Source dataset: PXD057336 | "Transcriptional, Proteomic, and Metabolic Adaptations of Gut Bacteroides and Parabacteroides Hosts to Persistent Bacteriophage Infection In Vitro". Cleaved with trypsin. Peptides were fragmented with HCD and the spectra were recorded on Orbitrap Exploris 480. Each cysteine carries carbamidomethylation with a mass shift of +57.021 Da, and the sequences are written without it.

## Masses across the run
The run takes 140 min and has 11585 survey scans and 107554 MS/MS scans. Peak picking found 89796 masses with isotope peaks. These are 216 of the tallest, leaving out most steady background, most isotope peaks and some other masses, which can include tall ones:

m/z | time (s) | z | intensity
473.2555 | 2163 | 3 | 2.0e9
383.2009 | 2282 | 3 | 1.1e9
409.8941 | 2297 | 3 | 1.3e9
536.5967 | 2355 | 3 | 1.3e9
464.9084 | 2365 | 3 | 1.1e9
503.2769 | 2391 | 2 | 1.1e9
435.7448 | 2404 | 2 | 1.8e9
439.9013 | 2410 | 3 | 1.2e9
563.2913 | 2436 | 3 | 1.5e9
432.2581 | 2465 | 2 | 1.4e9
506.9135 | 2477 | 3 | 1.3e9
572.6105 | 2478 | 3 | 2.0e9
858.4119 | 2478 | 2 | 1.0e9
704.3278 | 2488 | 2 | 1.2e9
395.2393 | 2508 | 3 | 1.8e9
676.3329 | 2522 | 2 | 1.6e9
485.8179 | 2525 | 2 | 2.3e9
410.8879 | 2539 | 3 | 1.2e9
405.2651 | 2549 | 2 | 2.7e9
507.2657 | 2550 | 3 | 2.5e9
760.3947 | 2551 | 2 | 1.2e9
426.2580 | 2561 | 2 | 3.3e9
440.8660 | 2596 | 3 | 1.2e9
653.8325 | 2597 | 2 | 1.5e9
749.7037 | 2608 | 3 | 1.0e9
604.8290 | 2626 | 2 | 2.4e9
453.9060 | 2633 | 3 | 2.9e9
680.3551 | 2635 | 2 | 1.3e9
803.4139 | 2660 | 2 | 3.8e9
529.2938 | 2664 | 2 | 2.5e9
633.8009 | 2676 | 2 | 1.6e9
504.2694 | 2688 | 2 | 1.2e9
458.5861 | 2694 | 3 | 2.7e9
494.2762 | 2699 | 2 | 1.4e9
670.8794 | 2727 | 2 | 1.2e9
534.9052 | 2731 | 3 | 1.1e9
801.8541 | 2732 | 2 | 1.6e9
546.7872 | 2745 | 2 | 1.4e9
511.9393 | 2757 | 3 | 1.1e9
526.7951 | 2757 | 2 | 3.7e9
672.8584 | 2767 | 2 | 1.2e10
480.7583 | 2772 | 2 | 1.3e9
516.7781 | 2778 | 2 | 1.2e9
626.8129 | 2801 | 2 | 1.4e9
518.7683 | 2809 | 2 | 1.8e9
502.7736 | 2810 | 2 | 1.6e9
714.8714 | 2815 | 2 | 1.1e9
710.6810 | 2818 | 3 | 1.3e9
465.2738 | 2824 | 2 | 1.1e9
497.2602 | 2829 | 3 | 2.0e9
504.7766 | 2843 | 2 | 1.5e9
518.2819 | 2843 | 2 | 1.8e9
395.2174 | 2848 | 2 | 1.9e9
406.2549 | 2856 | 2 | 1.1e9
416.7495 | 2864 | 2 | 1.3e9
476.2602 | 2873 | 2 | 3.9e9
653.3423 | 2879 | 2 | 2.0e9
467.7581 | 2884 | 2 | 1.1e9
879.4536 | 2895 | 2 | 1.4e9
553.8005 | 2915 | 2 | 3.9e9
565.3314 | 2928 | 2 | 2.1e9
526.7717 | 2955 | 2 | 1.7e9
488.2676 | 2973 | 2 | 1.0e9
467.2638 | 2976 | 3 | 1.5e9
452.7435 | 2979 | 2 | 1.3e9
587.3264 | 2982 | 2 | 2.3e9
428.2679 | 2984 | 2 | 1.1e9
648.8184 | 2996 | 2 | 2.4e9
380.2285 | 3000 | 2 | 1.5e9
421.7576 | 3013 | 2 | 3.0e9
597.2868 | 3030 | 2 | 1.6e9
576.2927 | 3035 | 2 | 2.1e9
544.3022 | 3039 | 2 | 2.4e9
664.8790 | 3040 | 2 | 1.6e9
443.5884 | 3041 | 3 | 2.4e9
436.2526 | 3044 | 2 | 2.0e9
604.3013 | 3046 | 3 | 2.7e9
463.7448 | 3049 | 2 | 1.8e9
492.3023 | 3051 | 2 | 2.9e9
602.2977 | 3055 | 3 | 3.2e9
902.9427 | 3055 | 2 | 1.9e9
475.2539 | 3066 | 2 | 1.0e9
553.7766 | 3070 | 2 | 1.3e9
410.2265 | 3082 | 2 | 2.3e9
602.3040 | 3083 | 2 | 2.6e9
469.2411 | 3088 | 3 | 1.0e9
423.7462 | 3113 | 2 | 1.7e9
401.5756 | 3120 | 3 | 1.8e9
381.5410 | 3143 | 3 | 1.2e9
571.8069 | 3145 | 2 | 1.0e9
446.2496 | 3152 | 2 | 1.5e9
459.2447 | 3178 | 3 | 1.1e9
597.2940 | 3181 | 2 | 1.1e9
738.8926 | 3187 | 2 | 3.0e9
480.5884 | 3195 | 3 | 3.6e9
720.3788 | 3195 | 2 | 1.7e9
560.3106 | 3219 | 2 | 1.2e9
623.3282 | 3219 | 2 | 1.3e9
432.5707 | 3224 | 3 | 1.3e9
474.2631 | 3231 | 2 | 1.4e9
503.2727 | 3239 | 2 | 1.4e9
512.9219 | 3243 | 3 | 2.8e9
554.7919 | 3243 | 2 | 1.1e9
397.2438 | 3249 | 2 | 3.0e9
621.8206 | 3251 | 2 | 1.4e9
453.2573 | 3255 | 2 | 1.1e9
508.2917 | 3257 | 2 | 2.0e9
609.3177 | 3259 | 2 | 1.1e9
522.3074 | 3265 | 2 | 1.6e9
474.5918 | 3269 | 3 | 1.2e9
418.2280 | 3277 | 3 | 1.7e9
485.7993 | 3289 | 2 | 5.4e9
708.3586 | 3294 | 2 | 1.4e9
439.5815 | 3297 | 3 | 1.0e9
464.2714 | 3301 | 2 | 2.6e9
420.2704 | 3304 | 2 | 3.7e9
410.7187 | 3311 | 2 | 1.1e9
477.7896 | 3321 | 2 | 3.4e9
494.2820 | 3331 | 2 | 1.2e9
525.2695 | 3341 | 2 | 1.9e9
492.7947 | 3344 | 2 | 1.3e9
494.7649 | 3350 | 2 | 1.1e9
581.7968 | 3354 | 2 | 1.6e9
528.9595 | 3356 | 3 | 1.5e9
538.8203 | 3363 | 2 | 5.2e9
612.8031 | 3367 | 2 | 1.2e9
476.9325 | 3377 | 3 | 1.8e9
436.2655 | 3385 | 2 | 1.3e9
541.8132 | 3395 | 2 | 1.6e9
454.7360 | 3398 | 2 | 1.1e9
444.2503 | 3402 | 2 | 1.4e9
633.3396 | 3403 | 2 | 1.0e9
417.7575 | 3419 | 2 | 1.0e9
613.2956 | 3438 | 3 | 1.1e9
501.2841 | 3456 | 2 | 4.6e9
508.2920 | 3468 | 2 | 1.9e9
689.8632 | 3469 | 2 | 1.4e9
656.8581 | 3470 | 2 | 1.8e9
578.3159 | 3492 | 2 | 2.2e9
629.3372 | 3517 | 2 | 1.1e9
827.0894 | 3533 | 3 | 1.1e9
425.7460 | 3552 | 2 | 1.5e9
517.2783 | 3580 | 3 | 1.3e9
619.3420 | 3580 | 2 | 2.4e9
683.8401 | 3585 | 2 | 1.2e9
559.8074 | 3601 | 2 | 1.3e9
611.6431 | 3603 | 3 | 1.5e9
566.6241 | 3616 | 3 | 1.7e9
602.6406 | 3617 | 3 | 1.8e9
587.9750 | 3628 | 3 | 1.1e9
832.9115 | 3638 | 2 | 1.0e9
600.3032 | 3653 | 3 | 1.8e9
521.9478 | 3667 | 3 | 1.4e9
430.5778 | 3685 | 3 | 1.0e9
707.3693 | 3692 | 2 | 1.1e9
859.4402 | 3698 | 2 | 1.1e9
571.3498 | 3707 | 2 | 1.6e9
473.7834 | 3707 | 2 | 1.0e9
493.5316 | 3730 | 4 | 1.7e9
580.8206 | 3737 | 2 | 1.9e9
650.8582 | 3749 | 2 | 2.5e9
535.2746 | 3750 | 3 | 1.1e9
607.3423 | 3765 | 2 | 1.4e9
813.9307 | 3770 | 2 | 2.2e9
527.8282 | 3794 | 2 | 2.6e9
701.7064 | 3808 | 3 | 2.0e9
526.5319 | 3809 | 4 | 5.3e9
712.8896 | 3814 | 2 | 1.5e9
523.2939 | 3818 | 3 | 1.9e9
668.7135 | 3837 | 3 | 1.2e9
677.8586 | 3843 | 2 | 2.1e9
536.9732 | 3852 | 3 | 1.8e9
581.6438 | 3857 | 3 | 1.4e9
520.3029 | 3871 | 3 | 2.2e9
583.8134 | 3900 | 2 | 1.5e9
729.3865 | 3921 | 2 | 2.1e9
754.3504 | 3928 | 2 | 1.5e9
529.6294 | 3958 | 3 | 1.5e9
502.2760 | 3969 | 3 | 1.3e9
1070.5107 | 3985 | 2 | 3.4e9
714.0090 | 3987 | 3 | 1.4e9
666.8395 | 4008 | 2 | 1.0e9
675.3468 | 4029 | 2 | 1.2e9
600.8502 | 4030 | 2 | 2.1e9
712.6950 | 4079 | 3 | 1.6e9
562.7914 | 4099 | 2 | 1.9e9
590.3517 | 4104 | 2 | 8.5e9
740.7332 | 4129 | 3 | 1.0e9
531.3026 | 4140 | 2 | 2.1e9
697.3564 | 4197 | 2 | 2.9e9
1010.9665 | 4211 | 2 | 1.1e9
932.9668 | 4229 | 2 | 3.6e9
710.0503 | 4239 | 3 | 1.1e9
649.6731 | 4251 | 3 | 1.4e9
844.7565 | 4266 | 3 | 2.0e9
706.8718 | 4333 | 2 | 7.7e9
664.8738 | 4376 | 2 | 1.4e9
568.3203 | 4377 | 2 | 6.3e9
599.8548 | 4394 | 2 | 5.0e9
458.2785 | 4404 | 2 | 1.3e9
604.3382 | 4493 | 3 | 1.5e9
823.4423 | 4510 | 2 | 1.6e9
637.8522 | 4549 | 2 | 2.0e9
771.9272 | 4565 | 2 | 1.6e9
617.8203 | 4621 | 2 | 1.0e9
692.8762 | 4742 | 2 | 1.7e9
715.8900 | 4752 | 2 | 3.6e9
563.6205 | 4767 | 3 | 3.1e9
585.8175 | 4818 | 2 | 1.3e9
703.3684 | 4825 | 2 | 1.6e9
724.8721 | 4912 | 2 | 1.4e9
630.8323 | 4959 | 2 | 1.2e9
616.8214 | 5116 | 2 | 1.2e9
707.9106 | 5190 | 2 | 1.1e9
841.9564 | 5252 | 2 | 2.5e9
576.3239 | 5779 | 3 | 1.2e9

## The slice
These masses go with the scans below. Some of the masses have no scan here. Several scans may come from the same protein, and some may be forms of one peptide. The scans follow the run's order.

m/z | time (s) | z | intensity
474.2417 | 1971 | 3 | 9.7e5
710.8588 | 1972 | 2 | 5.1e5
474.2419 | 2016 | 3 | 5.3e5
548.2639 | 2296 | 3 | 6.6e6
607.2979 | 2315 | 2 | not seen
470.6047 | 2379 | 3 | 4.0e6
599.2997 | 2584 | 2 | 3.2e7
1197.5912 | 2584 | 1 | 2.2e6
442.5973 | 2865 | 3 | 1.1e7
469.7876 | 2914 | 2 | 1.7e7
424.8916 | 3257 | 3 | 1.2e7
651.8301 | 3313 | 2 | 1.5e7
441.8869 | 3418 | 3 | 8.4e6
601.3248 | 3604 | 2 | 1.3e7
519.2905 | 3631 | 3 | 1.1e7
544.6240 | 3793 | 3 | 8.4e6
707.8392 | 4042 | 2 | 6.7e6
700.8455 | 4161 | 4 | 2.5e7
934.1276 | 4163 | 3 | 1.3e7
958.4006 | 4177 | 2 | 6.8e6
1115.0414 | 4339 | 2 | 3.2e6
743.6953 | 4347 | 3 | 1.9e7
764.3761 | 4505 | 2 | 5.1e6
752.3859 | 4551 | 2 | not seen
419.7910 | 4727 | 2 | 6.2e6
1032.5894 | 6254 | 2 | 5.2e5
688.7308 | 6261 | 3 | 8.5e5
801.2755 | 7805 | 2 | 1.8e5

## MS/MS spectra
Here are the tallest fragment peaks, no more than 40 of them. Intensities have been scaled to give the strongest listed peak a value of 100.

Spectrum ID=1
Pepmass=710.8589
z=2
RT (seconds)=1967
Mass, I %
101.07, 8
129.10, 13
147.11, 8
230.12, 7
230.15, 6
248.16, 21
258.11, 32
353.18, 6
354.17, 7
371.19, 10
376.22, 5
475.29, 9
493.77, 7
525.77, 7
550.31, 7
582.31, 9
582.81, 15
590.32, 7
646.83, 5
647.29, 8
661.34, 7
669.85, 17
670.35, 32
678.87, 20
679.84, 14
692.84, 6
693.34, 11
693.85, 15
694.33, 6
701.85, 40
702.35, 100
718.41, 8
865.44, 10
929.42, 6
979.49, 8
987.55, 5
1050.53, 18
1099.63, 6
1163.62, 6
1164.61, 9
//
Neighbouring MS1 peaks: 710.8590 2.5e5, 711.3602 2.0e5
Assigned peaks: 702.35 prec-NH3^2+, 701.85 prec-H2O^2+, 258.11 b2, 248.16 y2, 1050.53 y9, 129.10 y1-H2O, 371.19 b3, 865.44 y7, 582.31 y10^2+, 475.29 y4, 718.41 y6, 979.49 y8, 147.11 y1, 101.07 a1, 590.32 y5, 493.77 y9-CH4SO^2+, 550.31 y10-CH4SO^2+, 525.77 y9^2+, 354.17 b3-NH3, 230.12 a2, 1163.62 y10, 929.42 b8-NH3, 230.15 y2-H2O, 353.18 b3-H2O, 646.83 y11^2+, 376.22 y3
Best match: QEIANM[Oxidation]KDVQTK [0.99]
Protein: Uncharacterized protein (DWW10_19995, A0A412XW09, Bacteroides intestinalis)

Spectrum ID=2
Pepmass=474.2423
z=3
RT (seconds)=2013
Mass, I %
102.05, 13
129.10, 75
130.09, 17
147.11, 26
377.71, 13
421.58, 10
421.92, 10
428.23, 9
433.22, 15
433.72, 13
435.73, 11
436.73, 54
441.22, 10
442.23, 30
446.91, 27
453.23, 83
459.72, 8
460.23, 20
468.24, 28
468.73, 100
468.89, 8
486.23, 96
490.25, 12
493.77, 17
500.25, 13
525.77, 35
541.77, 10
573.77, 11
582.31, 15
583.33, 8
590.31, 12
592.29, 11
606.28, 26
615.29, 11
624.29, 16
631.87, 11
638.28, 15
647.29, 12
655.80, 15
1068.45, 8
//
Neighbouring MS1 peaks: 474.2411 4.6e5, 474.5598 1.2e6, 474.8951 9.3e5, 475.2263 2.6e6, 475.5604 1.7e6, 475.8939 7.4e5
The same neutral mass as scan 1, at another charge. The peaks in common include that scan's y1, y5, y9^2+ and y10^2+.
Assigned peaks: 129.10 y1-H2O, 525.77 y9^2+, 442.23 b4, 468.24 prec-H2O^3+, 147.11 y1, 130.09 y1-NH3, 493.77 y9-CH4SO^2+, 582.31 y10^2+, 433.22 y7^2+, 102.05 immonium E, 590.31 y5, 490.25 y8^2+
Best match: QEIANM[Oxidation]KDVQTK [0.99]
Protein: Uncharacterized protein (DWW10_19995, A0A412XW09, Bacteroides intestinalis)

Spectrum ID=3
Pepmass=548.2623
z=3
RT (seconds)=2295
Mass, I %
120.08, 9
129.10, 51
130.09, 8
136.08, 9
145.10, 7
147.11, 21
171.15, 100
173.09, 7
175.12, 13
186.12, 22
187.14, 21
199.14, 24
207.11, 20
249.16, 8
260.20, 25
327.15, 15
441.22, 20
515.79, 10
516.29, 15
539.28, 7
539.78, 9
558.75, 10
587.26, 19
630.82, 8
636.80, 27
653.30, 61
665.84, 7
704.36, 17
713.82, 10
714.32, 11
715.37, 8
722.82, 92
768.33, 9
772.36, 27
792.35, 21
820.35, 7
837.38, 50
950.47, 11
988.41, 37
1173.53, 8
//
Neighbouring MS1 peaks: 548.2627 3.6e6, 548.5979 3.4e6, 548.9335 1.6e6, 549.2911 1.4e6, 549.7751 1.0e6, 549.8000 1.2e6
Assigned peaks: no ion series assigned
Best match: no confident match

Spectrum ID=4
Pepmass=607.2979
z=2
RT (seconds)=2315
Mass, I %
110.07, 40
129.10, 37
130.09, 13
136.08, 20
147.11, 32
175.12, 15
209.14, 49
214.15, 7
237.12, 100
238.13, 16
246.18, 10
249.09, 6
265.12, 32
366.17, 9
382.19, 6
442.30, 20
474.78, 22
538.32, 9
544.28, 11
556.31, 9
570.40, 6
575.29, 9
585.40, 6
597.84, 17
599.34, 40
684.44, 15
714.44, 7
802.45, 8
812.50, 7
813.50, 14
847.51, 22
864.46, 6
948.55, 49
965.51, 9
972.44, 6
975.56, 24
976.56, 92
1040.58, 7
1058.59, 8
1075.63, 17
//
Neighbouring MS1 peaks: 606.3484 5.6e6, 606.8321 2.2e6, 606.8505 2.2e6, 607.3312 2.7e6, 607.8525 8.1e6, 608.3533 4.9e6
Assigned peaks: 129.10 y1-H2O, 147.11 y1, 136.08 immonium Y, 130.09 y1-NH3, 965.51 y8, 864.46 y7, 249.09 b2
Best match: M[Oxidation]TTNQAIQYK [0.90]
Protein: Redox-sensing transcriptional repressor Rex (rex, A0A414L2Q3, Bacteroides intestinalis)

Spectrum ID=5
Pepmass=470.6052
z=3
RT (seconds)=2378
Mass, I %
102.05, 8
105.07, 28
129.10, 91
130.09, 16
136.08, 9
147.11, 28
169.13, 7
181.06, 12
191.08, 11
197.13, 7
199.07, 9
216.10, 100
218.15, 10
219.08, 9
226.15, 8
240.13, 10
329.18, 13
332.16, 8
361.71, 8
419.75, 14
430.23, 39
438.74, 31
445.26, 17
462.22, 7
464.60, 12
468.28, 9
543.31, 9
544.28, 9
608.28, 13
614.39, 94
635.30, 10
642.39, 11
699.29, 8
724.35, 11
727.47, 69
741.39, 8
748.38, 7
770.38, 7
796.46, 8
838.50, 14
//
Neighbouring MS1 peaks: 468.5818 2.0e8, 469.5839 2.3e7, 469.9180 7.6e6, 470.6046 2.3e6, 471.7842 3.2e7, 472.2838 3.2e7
Assigned peaks: no ion series assigned
Best match: not identified

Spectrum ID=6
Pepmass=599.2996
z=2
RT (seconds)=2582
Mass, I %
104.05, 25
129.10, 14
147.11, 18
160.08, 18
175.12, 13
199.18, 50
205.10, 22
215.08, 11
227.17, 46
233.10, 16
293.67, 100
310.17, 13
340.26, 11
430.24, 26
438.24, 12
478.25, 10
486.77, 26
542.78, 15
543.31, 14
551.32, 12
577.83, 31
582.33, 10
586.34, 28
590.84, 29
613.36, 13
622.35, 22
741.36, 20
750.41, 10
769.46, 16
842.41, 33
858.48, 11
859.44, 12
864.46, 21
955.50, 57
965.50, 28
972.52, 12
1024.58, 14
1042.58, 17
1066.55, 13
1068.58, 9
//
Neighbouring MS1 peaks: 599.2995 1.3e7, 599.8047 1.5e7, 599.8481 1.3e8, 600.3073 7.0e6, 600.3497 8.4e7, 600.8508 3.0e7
Against scan 4, the neutral mass is about 16.00 Da lighter. Recurring here: that scan's y1, y7 and y8. Moved by the same mass: scan 4's b2 to 233.10.
Assigned peaks: 965.50 y8, 104.05 immonium M, 622.35 y5, 205.10 a2, 864.46 y7, 147.11 y1, 233.10 b2, 129.10 y1-H2O, 310.17 y2, 1066.55 y9, 551.32 y4, 438.24 y3, 215.08 b2-H2O, 750.41 y6
Best match: MTTNQAIQYK [0.99]
Protein: Redox-sensing transcriptional repressor Rex (rex, A0A414L2Q3, Bacteroides intestinalis)
Probable co-eluting peptide: IILTGDRPTGR [z=2] - 175.12 y1, 227.17 b2, 340.26 b3, 430.24 y4, 586.34 y5, 613.36 b6, 769.46 b7, 859.44 y8, 972.52 y9, 1024.58 b10

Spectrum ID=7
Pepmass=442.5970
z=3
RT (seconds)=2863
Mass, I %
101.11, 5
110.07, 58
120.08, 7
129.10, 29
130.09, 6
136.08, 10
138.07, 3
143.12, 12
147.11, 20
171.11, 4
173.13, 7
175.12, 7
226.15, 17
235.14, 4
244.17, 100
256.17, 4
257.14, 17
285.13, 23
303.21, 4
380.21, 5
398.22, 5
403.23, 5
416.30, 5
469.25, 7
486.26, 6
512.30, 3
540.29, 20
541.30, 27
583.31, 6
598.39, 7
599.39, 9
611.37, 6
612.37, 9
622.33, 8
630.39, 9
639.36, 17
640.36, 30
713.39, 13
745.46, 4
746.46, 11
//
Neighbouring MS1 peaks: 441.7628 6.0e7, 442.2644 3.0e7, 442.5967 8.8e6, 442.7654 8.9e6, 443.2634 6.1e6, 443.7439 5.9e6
Assigned peaks: 226.15 b2, 630.39 y5, 175.12 y1, 583.31 b5, 101.11 a1, 416.30 y3, 303.21 y2
Best match: KPEEVIDVIKR [0.90]
Protein: NADP-reducing hydrogenase subunit HndC (hndC, A0A6N2UU34, Bacteroides intestinalis)
Probable co-eluting peptide: HFLAAVPK [z=2] - 147.11 y1, 244.17 y2, 285.13 b2, 398.22 b3, 469.25 b4, 540.29 b5, 598.39 y6, 639.36 b6, 745.46 y7

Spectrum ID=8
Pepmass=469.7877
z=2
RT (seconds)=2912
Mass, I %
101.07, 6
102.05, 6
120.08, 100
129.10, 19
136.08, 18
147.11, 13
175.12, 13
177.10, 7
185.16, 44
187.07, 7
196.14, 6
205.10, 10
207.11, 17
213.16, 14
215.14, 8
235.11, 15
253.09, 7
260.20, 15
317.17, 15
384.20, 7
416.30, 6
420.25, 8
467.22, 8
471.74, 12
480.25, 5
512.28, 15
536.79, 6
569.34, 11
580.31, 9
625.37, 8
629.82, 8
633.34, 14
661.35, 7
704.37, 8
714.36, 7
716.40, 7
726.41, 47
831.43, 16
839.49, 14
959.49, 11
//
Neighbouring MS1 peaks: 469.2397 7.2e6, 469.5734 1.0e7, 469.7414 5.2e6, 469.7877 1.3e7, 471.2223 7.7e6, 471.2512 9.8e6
Assigned peaks: 726.41 y6, 185.16 a2, 129.10 y1-H2O, 260.20 y2, 512.28 y4, 839.49 y7, 213.16 b2, 147.11 y1, 467.22 int. TIHD, 625.37 y5, 420.25 y7^2+
Best match: VLTIHDLK [0.99]
Protein: NADP-reducing hydrogenase subunit HndC (hndC, A0A6N2UU34, Bacteroides intestinalis)

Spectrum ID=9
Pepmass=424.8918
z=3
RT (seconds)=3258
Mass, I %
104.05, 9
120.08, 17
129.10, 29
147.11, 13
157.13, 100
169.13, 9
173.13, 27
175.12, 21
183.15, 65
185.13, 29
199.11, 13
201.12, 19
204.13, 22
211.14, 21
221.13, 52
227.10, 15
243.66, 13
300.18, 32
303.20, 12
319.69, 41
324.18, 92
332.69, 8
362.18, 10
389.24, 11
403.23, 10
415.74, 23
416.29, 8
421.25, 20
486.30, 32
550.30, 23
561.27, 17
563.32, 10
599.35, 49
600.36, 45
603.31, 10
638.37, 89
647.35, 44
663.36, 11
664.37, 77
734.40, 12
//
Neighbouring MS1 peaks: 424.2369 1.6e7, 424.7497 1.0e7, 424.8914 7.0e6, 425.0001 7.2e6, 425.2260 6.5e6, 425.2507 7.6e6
Assigned peaks: 486.30 y4, 175.12 y1, 561.27 b5, 243.66 y4^2+, 104.05 immonium M
Best match: DSMKVPEPTLR [0.90]
Protein: Redox-sensing transcriptional repressor Rex (rex, A0A414L2Q3, Bacteroides intestinalis)
Probable co-eluting peptide: ALTM[Oxidation]LVGK [z=2] - 147.11 y1, 185.13 b2, 204.13 y2, 303.20 y3, 416.29 y4, 563.32 y5, 664.37 y6

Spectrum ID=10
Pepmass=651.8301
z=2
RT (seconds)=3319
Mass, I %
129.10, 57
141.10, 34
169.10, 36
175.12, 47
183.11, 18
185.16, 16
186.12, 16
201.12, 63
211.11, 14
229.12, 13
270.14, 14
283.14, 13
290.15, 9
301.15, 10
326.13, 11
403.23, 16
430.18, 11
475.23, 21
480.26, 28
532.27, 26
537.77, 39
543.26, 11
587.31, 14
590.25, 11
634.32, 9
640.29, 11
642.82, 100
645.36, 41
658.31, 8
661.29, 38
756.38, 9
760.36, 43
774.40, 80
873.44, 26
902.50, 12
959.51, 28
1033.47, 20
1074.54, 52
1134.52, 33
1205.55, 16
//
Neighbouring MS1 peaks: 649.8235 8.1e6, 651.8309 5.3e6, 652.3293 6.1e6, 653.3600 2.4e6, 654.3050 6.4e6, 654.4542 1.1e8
Assigned peaks: no ion series assigned
Best match: unassigned

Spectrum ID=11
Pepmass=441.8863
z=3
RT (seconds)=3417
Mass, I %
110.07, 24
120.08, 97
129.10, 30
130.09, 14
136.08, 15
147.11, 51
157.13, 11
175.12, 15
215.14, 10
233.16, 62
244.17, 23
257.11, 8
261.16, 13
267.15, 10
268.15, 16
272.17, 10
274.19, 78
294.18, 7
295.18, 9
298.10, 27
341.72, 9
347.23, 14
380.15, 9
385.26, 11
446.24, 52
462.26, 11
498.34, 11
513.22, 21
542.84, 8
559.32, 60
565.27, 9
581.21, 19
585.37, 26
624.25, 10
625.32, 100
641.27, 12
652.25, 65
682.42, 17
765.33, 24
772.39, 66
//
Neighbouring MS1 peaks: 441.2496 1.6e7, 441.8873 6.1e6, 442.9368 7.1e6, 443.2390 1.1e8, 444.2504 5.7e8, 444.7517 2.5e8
Assigned peaks: 274.19 y2, 652.25 b6, 559.32 y5, 446.24 y4, 298.10 b2, 110.07 immonium H, 765.33 b7, 581.21 b5, 175.12 y1, 624.25 a6
Best match: HCPADAILGDVR [0.99]
Protein: NADP-reducing hydrogenase subunit HndC (hndC, A0A6N2UU34, Bacteroides intestinalis)
Probable co-eluting peptide: HNFNAGPSILPR [z=3] - 272.17 y2, 385.26 y3, 498.34 y4, 513.22 b4, 585.37 y5, 682.42 y6

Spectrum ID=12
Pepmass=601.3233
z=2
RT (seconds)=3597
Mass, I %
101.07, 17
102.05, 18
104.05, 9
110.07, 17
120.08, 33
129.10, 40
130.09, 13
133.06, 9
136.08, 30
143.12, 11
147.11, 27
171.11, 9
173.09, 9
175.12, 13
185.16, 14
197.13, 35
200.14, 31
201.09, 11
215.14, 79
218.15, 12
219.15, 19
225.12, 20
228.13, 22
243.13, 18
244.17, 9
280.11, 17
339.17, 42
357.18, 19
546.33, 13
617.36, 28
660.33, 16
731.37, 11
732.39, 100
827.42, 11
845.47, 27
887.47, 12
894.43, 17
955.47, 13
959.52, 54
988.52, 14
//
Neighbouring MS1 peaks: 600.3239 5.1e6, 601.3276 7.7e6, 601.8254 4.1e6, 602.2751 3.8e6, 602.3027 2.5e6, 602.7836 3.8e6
Assigned peaks: 732.39 y7, 215.14 a2, 959.52 y9, 339.17 b3-H2O, 129.10 y1-H2O, 200.14 y2-H2O, 617.36 y6, 845.47 y8, 147.11 y1, 228.13 int. IN, 225.12 b2-H2O, 357.18 b3, 102.05 a1, 243.13 b2, 101.07 immonium Q, 546.33 y5, 130.09 y1-NH3, 218.15 y2
Best match: EINIDASQIAK [0.99]
Protein: Redox-sensing transcriptional repressor Rex (rex, A0A414L2Q3, Bacteroides intestinalis)

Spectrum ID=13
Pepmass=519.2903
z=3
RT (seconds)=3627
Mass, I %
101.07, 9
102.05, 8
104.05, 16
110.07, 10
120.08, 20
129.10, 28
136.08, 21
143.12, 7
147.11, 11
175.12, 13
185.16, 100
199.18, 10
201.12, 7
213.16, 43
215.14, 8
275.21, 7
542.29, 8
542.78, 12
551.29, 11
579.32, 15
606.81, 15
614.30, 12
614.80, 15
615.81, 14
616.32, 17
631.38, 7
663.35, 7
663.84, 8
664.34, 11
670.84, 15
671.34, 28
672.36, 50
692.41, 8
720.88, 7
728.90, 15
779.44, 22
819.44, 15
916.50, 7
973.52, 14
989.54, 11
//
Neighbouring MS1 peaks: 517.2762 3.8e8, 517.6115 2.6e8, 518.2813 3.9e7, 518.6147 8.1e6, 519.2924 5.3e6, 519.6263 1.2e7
Assigned peaks: 185.16 a2, 672.36 y12^2+, 213.16 b2, 779.44 y7, 136.08 immonium Y, 616.32 y11^2+ iso1, 579.32 y5, 606.81 y11-H2O^2+, 728.90 y13^2+, 615.81 y11^2+, 973.52 y9, 175.12 y1, 542.78 y10-NH3^2+, 551.29 y10^2+, 664.34 y12-NH3^2+ iso1, 110.07 immonium H, 101.07 immonium Q, 692.41 y6, 663.84 y12-NH3^2+, 542.29 y10-H2O^2+, 102.05 immonium E, 663.35 y12-H2O^2+, 916.50 y8, 201.12 int. SI
Best match: VLLEQGHSIYGIAR [0.99]
Protein: SDR family oxidoreductase (EAJ06_12445, A0A4Q5HDV1, Bacteroides intestinalis)

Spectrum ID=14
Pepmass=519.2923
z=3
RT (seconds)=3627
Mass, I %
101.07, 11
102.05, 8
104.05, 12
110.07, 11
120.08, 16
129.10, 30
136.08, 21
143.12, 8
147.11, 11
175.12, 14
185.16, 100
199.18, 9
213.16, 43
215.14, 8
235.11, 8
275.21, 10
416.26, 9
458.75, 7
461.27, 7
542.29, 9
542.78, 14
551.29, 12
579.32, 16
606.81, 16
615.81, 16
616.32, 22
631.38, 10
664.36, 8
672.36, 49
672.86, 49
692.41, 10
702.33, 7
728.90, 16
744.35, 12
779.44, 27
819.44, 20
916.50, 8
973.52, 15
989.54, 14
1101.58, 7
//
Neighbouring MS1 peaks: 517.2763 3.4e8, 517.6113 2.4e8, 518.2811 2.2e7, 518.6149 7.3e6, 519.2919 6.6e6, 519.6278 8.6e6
The same precursor as scan 13 and at about the same time. Shared peaks include that scan's y6, y7, y8, y9, y10^2+, y11^2+, y12^2+ and y13^2+.
Assigned peaks: 185.16 a2, 672.86 y12^2+ iso1, 672.36 y12^2+, 213.16 b2, 779.44 y7, 616.32 y11^2+ iso1, 136.08 immonium Y, 728.90 y13^2+, 606.81 y11-H2O^2+, 579.32 y5, 615.81 y11^2+, 973.52 y9, 542.78 y10-NH3^2+, 175.12 y1, 551.29 y10^2+, 110.07 immonium H, 101.07 immonium Q, 692.41 y6, 542.29 y10-H2O^2+, 416.26 y4, 916.50 y8, 102.05 immonium E, 1101.58 y10, 458.75 y8^2+
Best match: VLLEQGHSIYGIAR [0.99]
Protein: SDR family oxidoreductase (EAJ06_12445, A0A4Q5HDV1, Bacteroides intestinalis)
Probable co-eluting peptide: IVINQGLGMAVADKK [z=3] - 147.11 y1, 275.21 y2, 461.27 y4, 631.38 y6, 819.44 y8, 989.54 y10

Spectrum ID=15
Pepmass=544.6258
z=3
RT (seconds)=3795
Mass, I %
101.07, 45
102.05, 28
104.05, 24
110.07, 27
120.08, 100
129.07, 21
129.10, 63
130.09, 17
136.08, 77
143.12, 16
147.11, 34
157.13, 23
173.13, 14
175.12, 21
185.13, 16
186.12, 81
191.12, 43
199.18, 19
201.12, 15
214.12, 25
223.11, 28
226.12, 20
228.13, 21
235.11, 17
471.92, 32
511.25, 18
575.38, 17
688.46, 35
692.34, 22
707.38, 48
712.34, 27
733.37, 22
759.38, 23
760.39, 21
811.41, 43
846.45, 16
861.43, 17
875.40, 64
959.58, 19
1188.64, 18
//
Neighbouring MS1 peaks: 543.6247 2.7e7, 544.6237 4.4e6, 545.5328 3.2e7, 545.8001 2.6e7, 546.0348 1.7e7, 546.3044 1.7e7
Assigned peaks: 120.08 immonium F, 129.10 y1-H2O, 707.38 y12^2+, 101.07 immonium Q, 191.12 a2, 147.11 y1, 471.92 y12^3+, 102.05 immonium E, 712.34 b7-NH3, 104.05 immonium M, 1188.64 y10, 511.25 int. PQGEV, 130.09 y1-NH3
Best match: AFPQGEVMQEVIRK [0.60]
Protein: Demethylmenaquinone methyltransferase (ubiE, A0A6N2VF43, Bacteroides intestinalis), if the peptide is right

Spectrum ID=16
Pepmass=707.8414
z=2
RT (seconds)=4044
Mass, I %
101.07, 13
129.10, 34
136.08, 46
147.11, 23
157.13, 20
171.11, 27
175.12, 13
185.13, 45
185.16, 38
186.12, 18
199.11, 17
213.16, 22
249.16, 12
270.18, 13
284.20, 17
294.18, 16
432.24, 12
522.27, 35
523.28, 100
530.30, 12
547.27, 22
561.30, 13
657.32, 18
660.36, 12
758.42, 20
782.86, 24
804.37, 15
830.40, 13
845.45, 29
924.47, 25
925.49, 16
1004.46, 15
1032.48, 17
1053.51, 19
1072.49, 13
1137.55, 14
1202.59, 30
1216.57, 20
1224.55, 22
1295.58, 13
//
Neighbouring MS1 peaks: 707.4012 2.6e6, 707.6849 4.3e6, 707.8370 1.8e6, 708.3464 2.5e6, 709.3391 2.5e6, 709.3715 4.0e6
Assigned peaks: 136.08 immonium Y, 129.10 y1-H2O, 171.11 a2, 924.47 y8, 147.11 y1, 547.27 y5, 1216.57 y10, 1053.51 y9, 657.32 y11^2+, 199.11 b2, 432.24 y4, 660.36 y6
Best match: TPYETYLN[Deamidated]GLDK [0.99]
Protein: Uncharacterized protein (DWW10_19995, A0A412XW09, Bacteroides intestinalis)

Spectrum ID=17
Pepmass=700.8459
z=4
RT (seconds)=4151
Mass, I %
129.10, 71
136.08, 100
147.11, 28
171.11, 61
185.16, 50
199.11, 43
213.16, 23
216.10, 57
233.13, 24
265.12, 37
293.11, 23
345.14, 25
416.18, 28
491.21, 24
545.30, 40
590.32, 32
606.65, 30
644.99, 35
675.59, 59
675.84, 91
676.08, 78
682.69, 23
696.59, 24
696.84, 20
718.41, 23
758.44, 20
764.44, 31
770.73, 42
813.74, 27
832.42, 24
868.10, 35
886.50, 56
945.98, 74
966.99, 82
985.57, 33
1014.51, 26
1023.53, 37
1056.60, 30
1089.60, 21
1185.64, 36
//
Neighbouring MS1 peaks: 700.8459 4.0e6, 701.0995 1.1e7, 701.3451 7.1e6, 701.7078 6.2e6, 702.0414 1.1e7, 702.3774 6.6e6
Relative to scan 1, this peptide measures about 1379.65 Da heavier. Recurring here: scan 1's y1, y5 and y6.
Assigned peaks: 136.08 immonium Y, 675.84 y23^4+ iso1, 966.99 y17^2+, 676.08 y23^4+ iso2, 129.10 y1-H2O, 171.11 a2, 675.59 y23^4+, 199.11 b2, 770.73 y20^3+, 265.12 int. TY, 1023.53 y18^2+, 868.10 y22^3+, 644.99 y17^3+, 590.32 y5, 606.65 y16^3+, 147.11 y1, 813.74 y21^3+, 696.59 prec-NH3^4+, 832.42 y7-NH3, 491.21 b4, 293.11 int. YE, 718.41 y6, 682.69 y18^3+, 696.84 prec-NH3^4+ iso1
Best match: TPYETYLN[Deamidated]GLDKQEIANMKDVQTK [0.70] or TPYETYLNGLDKQEIAN[Deamidated]MKDVQTK [0.05]
The site of the modification is ambiguous.
Protein: Uncharacterized protein (DWW10_19995, A0A412XW09, Bacteroides intestinalis), if the peptide is right

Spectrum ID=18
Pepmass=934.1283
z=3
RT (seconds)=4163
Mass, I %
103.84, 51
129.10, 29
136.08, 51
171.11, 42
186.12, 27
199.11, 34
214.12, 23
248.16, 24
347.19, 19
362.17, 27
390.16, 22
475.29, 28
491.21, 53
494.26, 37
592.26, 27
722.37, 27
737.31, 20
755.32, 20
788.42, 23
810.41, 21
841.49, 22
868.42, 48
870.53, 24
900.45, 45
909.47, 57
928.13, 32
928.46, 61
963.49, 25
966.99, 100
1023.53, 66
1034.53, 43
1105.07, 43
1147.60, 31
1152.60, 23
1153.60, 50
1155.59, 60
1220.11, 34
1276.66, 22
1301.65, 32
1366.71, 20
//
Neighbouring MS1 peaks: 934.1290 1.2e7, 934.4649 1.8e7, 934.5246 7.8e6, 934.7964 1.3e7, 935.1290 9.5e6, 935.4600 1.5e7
Assigned peaks: 966.99 y17^2+, 1023.53 y18^2+, 928.46 prec-NH3^3+, 1155.59 y20^2+, 909.47 y16^2+, 491.21 b4, 136.08 immonium Y, 900.45 y23^3+, 1034.53 y9, 1105.07 y19^2+, 171.11 a2, 1220.11 y21^2+, 199.11 b2, 1301.65 y22^2+, 928.13 prec-H2O^3+, 129.10 y1-H2O, 475.29 y4, 362.17 b3, 592.26 b5, 963.49 y8, 248.16 y2, 1276.66 y11, 390.16 int. PYE, 755.32 b6, 737.31 b6-H2O
Best match: TPYETYLN[Deamidated]GLDKQEIANMKDVQTK [0.98]
Protein: Uncharacterized protein (DWW10_19995, A0A412XW09, Bacteroides intestinalis)

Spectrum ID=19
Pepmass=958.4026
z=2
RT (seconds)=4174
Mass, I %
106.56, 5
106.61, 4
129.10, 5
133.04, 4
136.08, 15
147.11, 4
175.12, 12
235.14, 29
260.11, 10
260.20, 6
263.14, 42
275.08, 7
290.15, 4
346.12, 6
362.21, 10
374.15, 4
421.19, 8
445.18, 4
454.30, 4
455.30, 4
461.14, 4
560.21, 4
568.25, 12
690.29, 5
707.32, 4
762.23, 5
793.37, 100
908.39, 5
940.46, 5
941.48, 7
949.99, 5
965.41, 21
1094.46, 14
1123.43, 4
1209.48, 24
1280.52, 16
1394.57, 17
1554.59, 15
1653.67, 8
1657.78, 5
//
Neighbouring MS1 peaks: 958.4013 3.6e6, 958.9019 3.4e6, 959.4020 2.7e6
Assigned peaks: 793.37 y7, 263.14 b2, 235.14 a2, 1209.48 y11, 965.41 y9, 1394.57 y13, 1280.52 y12, 1554.59 y14, 136.08 immonium Y, 1094.46 y10, 175.12 y1, 568.25 y4, 362.21 b3, 260.11 int. VC, 421.19 y3, 1653.67 y15, 275.08 int. CN, 346.12 int. CNA, 908.39 y8, 690.29 b6-NH3, 374.15 int. VCN, 290.15 y2, 461.14 int. CNAD, 707.32 b6, 133.04 immonium C(cam), 445.18 int. VCNA, 1123.43 b10
Best match: YVVCNADEGDPGAFMDR [0.99]
Protein: NADP-reducing hydrogenase subunit HndC (hndC, A0A6N2UU34, Bacteroides intestinalis)

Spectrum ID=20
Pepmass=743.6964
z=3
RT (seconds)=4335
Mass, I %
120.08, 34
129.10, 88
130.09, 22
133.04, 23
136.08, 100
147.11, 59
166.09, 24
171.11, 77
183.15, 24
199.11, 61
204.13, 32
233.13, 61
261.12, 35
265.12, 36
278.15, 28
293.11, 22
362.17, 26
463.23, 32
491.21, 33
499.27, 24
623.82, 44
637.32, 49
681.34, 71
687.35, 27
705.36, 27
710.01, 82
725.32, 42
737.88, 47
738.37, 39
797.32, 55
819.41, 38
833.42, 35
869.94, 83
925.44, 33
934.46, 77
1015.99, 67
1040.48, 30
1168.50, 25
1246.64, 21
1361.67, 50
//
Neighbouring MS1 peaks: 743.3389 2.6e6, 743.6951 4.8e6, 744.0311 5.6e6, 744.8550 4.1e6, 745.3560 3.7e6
Relative to scan 18, this peptide measures about 571.30 Da lighter. Shared peaks include that scan's b2, b3 and b4. Moved by the same mass, divided by the ion's charge: that scan's y9 to 463.23 (y4 here), y11 to 705.36 (y6 here), y16^2+ to 623.82 (y11^2+ here), y17^2+ to 681.34 (y12^2+ here), y18^2+ to 737.88 (y13^2+ here).
Assigned peaks: 136.08 immonium Y, 129.10 y1-H2O, 869.94 y15^2+, 710.01 y18^3+, 171.11 a2, 934.46 y16^2+, 681.34 y12^2+, 1015.99 y17^2+, 199.11 b2, 147.11 y1, 1361.67 y12, 737.88 y13^2+, 623.82 y11^2+, 819.41 y14^2+, 265.12 int. TY, 261.12 y2-NH3, 833.42 y7, 491.21 b4, 463.23 y4, 278.15 y2, 687.35 y6-H2O, 705.36 y6, 362.17 b3, 130.09 y1-NH3, 293.11 int. YE, 1246.64 y11
Best match: TPYETYLN[Deamidated]GLDKQEIANMK [0.99]
Protein: Uncharacterized protein (DWW10_19995, A0A412XW09, Bacteroides intestinalis)

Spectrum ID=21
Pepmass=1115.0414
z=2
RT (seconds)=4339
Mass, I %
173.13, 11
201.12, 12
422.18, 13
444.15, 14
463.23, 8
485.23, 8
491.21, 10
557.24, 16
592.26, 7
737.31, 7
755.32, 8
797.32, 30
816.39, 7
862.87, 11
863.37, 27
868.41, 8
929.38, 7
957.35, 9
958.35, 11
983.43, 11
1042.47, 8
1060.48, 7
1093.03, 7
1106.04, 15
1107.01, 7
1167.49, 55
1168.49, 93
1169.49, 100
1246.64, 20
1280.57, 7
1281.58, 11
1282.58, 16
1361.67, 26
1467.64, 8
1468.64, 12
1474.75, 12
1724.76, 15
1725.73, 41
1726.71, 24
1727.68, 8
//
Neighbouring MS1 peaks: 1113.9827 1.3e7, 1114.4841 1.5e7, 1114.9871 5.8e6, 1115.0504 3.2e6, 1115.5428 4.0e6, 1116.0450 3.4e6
The same neutral mass as scan 20, in a different charge state and at about the same time. Shared peaks include that scan's b4, y4, y11 and y12.
Assigned peaks: 1361.67 y12, 1246.64 y11, 1106.04 prec-H2O^2+, 1474.75 y13, 983.43 b8, 491.21 b4, 463.23 y4, 868.41 b7, 755.32 b6, 592.26 b5, 737.31 b6-H2O, 816.39 y7-NH3
Best match: TPYETYLN[Deamidated]GLDKQEIANMK [0.90]
Protein: Uncharacterized protein (DWW10_19995, A0A412XW09, Bacteroides intestinalis)

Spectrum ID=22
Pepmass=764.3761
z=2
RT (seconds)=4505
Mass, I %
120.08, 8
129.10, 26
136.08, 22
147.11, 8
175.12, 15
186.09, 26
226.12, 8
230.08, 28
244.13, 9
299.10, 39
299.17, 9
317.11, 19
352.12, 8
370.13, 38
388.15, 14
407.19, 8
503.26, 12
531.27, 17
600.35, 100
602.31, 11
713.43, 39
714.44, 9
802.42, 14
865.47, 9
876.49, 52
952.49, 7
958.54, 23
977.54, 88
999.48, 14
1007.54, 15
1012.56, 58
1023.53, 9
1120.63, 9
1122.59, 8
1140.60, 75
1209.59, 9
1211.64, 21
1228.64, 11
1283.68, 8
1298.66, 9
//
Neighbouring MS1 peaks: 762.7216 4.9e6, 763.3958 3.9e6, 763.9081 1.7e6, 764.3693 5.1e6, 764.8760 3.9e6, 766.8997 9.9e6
Assigned peaks: 600.35 y5, 977.54 y8, 1140.60 y9, 876.49 y7, 713.43 y6, 299.10 b3-H2O, 370.13 b4-H2O, 230.08 b2, 136.08 immonium Y, 1211.64 y10, 317.11 b3, 175.12 y1, 388.15 b4, 1122.59 y9-H2O, 226.12 int. PQ
Best match: DNSAYTYLPQSIR [0.99]
Protein: Demethylmenaquinone methyltransferase (ubiE, A0A6N2VF43, Bacteroides intestinalis)

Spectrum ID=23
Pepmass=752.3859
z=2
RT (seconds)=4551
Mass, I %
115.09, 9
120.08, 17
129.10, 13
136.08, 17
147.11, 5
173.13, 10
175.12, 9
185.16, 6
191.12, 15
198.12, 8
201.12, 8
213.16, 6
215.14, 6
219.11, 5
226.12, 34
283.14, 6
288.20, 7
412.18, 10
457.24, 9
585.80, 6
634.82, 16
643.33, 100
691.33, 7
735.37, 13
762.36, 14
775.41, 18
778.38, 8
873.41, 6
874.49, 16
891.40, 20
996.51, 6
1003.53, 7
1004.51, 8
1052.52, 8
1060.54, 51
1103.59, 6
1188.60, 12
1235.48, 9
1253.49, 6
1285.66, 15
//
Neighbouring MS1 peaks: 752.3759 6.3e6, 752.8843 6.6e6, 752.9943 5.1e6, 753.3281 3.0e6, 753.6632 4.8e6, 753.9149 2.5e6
Assigned peaks: 643.33 y11^2+, 1060.54 y9, 226.12 int. PQ, 775.41 y6, 120.08 immonium F, 634.82 y11-NH3^2+, 874.49 y7, 1285.66 y11, 191.12 a2, 1188.60 y10, 412.18 int. PQGE, 175.12 y1, 198.12 int. PQ-CO, 1003.53 y8, 288.20 y2, 213.16 int. VI, 585.80 y10-H2O^2+, 185.16 int. VI-CO, 283.14 int. PQG, 219.11 b2
Best match: AFPQGEVMQEVIR [0.99]
Protein: Demethylmenaquinone methyltransferase (ubiE, A0A6N2VF43, Bacteroides intestinalis)
Probable co-eluting peptide: YDTMHGQFDGTIEADVENSK [z=3] - 147.11 y1, 691.33 y6, 762.36 y7, 891.40 y8, 1253.49 b11

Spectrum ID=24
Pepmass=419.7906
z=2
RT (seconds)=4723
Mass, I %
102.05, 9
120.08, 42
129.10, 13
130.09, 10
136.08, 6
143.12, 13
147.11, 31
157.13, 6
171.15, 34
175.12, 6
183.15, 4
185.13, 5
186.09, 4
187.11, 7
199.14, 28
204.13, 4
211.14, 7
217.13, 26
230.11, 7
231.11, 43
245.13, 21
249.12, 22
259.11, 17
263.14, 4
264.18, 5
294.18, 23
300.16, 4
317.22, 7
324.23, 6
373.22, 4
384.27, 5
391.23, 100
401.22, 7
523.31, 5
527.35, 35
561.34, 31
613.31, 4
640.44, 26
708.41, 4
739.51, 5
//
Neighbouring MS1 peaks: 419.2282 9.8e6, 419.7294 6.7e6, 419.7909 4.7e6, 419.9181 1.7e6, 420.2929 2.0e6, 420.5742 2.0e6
Assigned peaks: 527.35 y5, 171.15 a2, 147.11 y1, 199.14 b2, 640.44 y6, 129.10 y1-H2O, 130.09 y1-NH3, 317.22 y3, 187.11 y2-NH3, 324.23 int. IPL, 739.51 y7, 264.18 y5^2+, 204.13 y2
Best match: VVIPLLGK [0.99]
Protein: Demethylmenaquinone methyltransferase (ubiE, A0A6N2VF43, Bacteroides intestinalis)

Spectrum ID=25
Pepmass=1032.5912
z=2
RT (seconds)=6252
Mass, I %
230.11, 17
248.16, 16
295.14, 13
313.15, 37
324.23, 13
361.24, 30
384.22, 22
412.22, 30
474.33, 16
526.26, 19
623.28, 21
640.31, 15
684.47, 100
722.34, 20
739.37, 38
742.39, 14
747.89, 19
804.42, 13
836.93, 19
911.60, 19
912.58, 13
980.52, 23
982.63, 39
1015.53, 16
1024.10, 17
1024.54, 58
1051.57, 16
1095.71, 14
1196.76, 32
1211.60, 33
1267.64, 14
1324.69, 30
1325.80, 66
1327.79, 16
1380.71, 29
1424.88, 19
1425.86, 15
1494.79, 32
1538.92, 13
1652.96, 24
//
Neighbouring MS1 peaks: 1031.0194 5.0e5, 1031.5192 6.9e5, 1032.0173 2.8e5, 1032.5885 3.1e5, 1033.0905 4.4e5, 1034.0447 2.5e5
Assigned peaks: 684.47 y6, 1325.80 y12, 982.63 y9, 739.37 b7, 313.15 b3, 1196.76 y11, 412.22 b4, 361.24 y3, 1380.71 b13, 1652.96 y15, 384.22 a4, 623.28 b6-NH3, 722.34 b7-NH3, 1424.88 y13, 911.60 y8, 526.26 b5, 248.16 y2, 474.33 y4, 640.31 b6, 1095.71 y10, 1267.64 b12, 1538.92 y14, 324.23 int. IPI, 295.14 b3-H2O
Best match: PTNVNNVETLANIPIILTK [0.99]
Protein: NADP-reducing hydrogenase subunit HndC (hndC, A0A6N2UU34, Bacteroides intestinalis)

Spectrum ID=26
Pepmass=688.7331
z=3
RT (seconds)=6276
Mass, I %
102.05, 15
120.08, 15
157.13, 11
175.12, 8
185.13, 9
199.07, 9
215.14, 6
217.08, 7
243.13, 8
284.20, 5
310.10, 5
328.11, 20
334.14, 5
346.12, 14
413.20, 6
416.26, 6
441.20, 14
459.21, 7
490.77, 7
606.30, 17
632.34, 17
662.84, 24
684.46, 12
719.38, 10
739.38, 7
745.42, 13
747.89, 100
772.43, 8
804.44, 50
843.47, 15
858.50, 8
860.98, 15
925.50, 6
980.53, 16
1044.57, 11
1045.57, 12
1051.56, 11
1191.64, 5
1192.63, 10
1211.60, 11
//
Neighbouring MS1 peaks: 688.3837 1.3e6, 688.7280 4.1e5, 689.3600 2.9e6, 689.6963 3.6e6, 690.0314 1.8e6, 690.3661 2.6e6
Assigned peaks: 102.05 immonium E, 684.46 y6, 739.38 b7
Best match: PTNVNNVETLANIPIILTK [0.55] or NIPVPQGLNAKLRPYQQK [0.10]
The evidence is split between these peptides.
Protein: NADP-reducing hydrogenase subunit HndC (hndC, A0A6N2UU34, Bacteroides intestinalis), if the peptide is right

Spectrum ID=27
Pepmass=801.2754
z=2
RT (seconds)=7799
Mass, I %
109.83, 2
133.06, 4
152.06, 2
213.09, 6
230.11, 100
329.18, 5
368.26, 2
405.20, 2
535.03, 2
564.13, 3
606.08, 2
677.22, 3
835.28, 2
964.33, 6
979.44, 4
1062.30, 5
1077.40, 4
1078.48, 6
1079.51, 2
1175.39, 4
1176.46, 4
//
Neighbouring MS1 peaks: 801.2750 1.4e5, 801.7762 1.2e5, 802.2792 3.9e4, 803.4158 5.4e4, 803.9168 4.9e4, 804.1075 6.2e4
Assigned peaks: no ion series assigned
Best match: unknown

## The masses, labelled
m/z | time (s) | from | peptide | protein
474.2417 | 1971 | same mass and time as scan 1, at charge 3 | QEIANM[Oxidation]KDVQTK | Uncharacterized protein (A0A412XW09)
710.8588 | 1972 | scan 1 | QEIANM[Oxidation]KDVQTK | Uncharacterized protein (A0A412XW09)
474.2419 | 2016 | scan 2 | QEIANM[Oxidation]KDVQTK | Uncharacterized protein (A0A412XW09)
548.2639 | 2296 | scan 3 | unassigned | -
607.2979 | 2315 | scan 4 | M[Oxidation]TTNQAIQYK | rex
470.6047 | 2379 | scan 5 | unassigned | -
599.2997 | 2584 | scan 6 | MTTNQAIQYK | rex
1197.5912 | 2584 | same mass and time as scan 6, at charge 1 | MTTNQAIQYK | rex
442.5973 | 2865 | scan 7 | KPEEVIDVIKR | hndC
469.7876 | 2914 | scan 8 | VLTIHDLK | hndC
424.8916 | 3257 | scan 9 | DSMKVPEPTLR | rex
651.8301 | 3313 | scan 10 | unassigned | -
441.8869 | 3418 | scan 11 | HCPADAILGDVR | hndC
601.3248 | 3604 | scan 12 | EINIDASQIAK | rex
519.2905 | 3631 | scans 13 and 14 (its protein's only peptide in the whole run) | VLLEQGHSIYGIAR | SDR family oxidoreductase (A0A4Q5HDV1) (rests on one peptide)
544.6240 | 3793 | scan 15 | AFPQGEVMQEVIRK (uncertain) | ubiE, if the peptide is right
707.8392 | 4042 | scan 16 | TPYETYLN[Deamidated]GLDK | Uncharacterized protein (A0A412XW09)
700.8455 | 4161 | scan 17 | TPYETYLN[Deamidated]GLDKQEIANMKDVQTK (uncertain) | Uncharacterized protein (A0A412XW09), if the peptide is right
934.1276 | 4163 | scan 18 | TPYETYLN[Deamidated]GLDKQEIANMKDVQTK | Uncharacterized protein (A0A412XW09)
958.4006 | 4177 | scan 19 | YVVCNADEGDPGAFMDR | hndC
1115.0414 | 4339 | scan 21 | TPYETYLN[Deamidated]GLDKQEIANMK | Uncharacterized protein (A0A412XW09)
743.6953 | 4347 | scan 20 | TPYETYLN[Deamidated]GLDKQEIANMK | Uncharacterized protein (A0A412XW09)
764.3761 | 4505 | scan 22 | DNSAYTYLPQSIR | ubiE
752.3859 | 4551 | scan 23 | AFPQGEVMQEVIR | ubiE
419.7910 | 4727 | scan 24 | VVIPLLGK | ubiE
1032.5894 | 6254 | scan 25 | PTNVNNVETLANIPIILTK | hndC
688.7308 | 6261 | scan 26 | PTNVNNVETLANIPIILTK (uncertain) | hndC, if the peptide is right
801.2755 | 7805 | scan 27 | unassigned | -

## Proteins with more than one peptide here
- Scans 1, 2, 16, 18, 20 and 21: 4 peptides of Uncharacterized protein (DWW10_19995, A0A412XW09, Bacteroides intestinalis). These scans cover residues 182-205 of its 228 residues. Scan 17 may belong here too.
- Scans 4, 6, 9 and 12: 3 peptides of Redox-sensing transcriptional repressor Rex (rex, A0A414L2Q3, Bacteroides intestinalis). These scans cover residues 4-24 and 52-62 of its 223 residues.
- Scans 7, 8, 11, 19 and 25: 5 peptides of NADP-reducing hydrogenase subunit HndC (hndC, A0A6N2UU34, Bacteroides intestinalis). These scans cover residues 3-10, 189-199, 228-244, 355-373 and 596-607 of its 635 residues. Scan 26 may belong here too.
- Scans 22, 23 and 24: 3 peptides of Demethylmenaquinone methyltransferase (ubiE, A0A6N2VF43, Bacteroides intestinalis). These scans cover residues 184-191 and 196-221 of its 245 residues. Scan 15 may belong here too.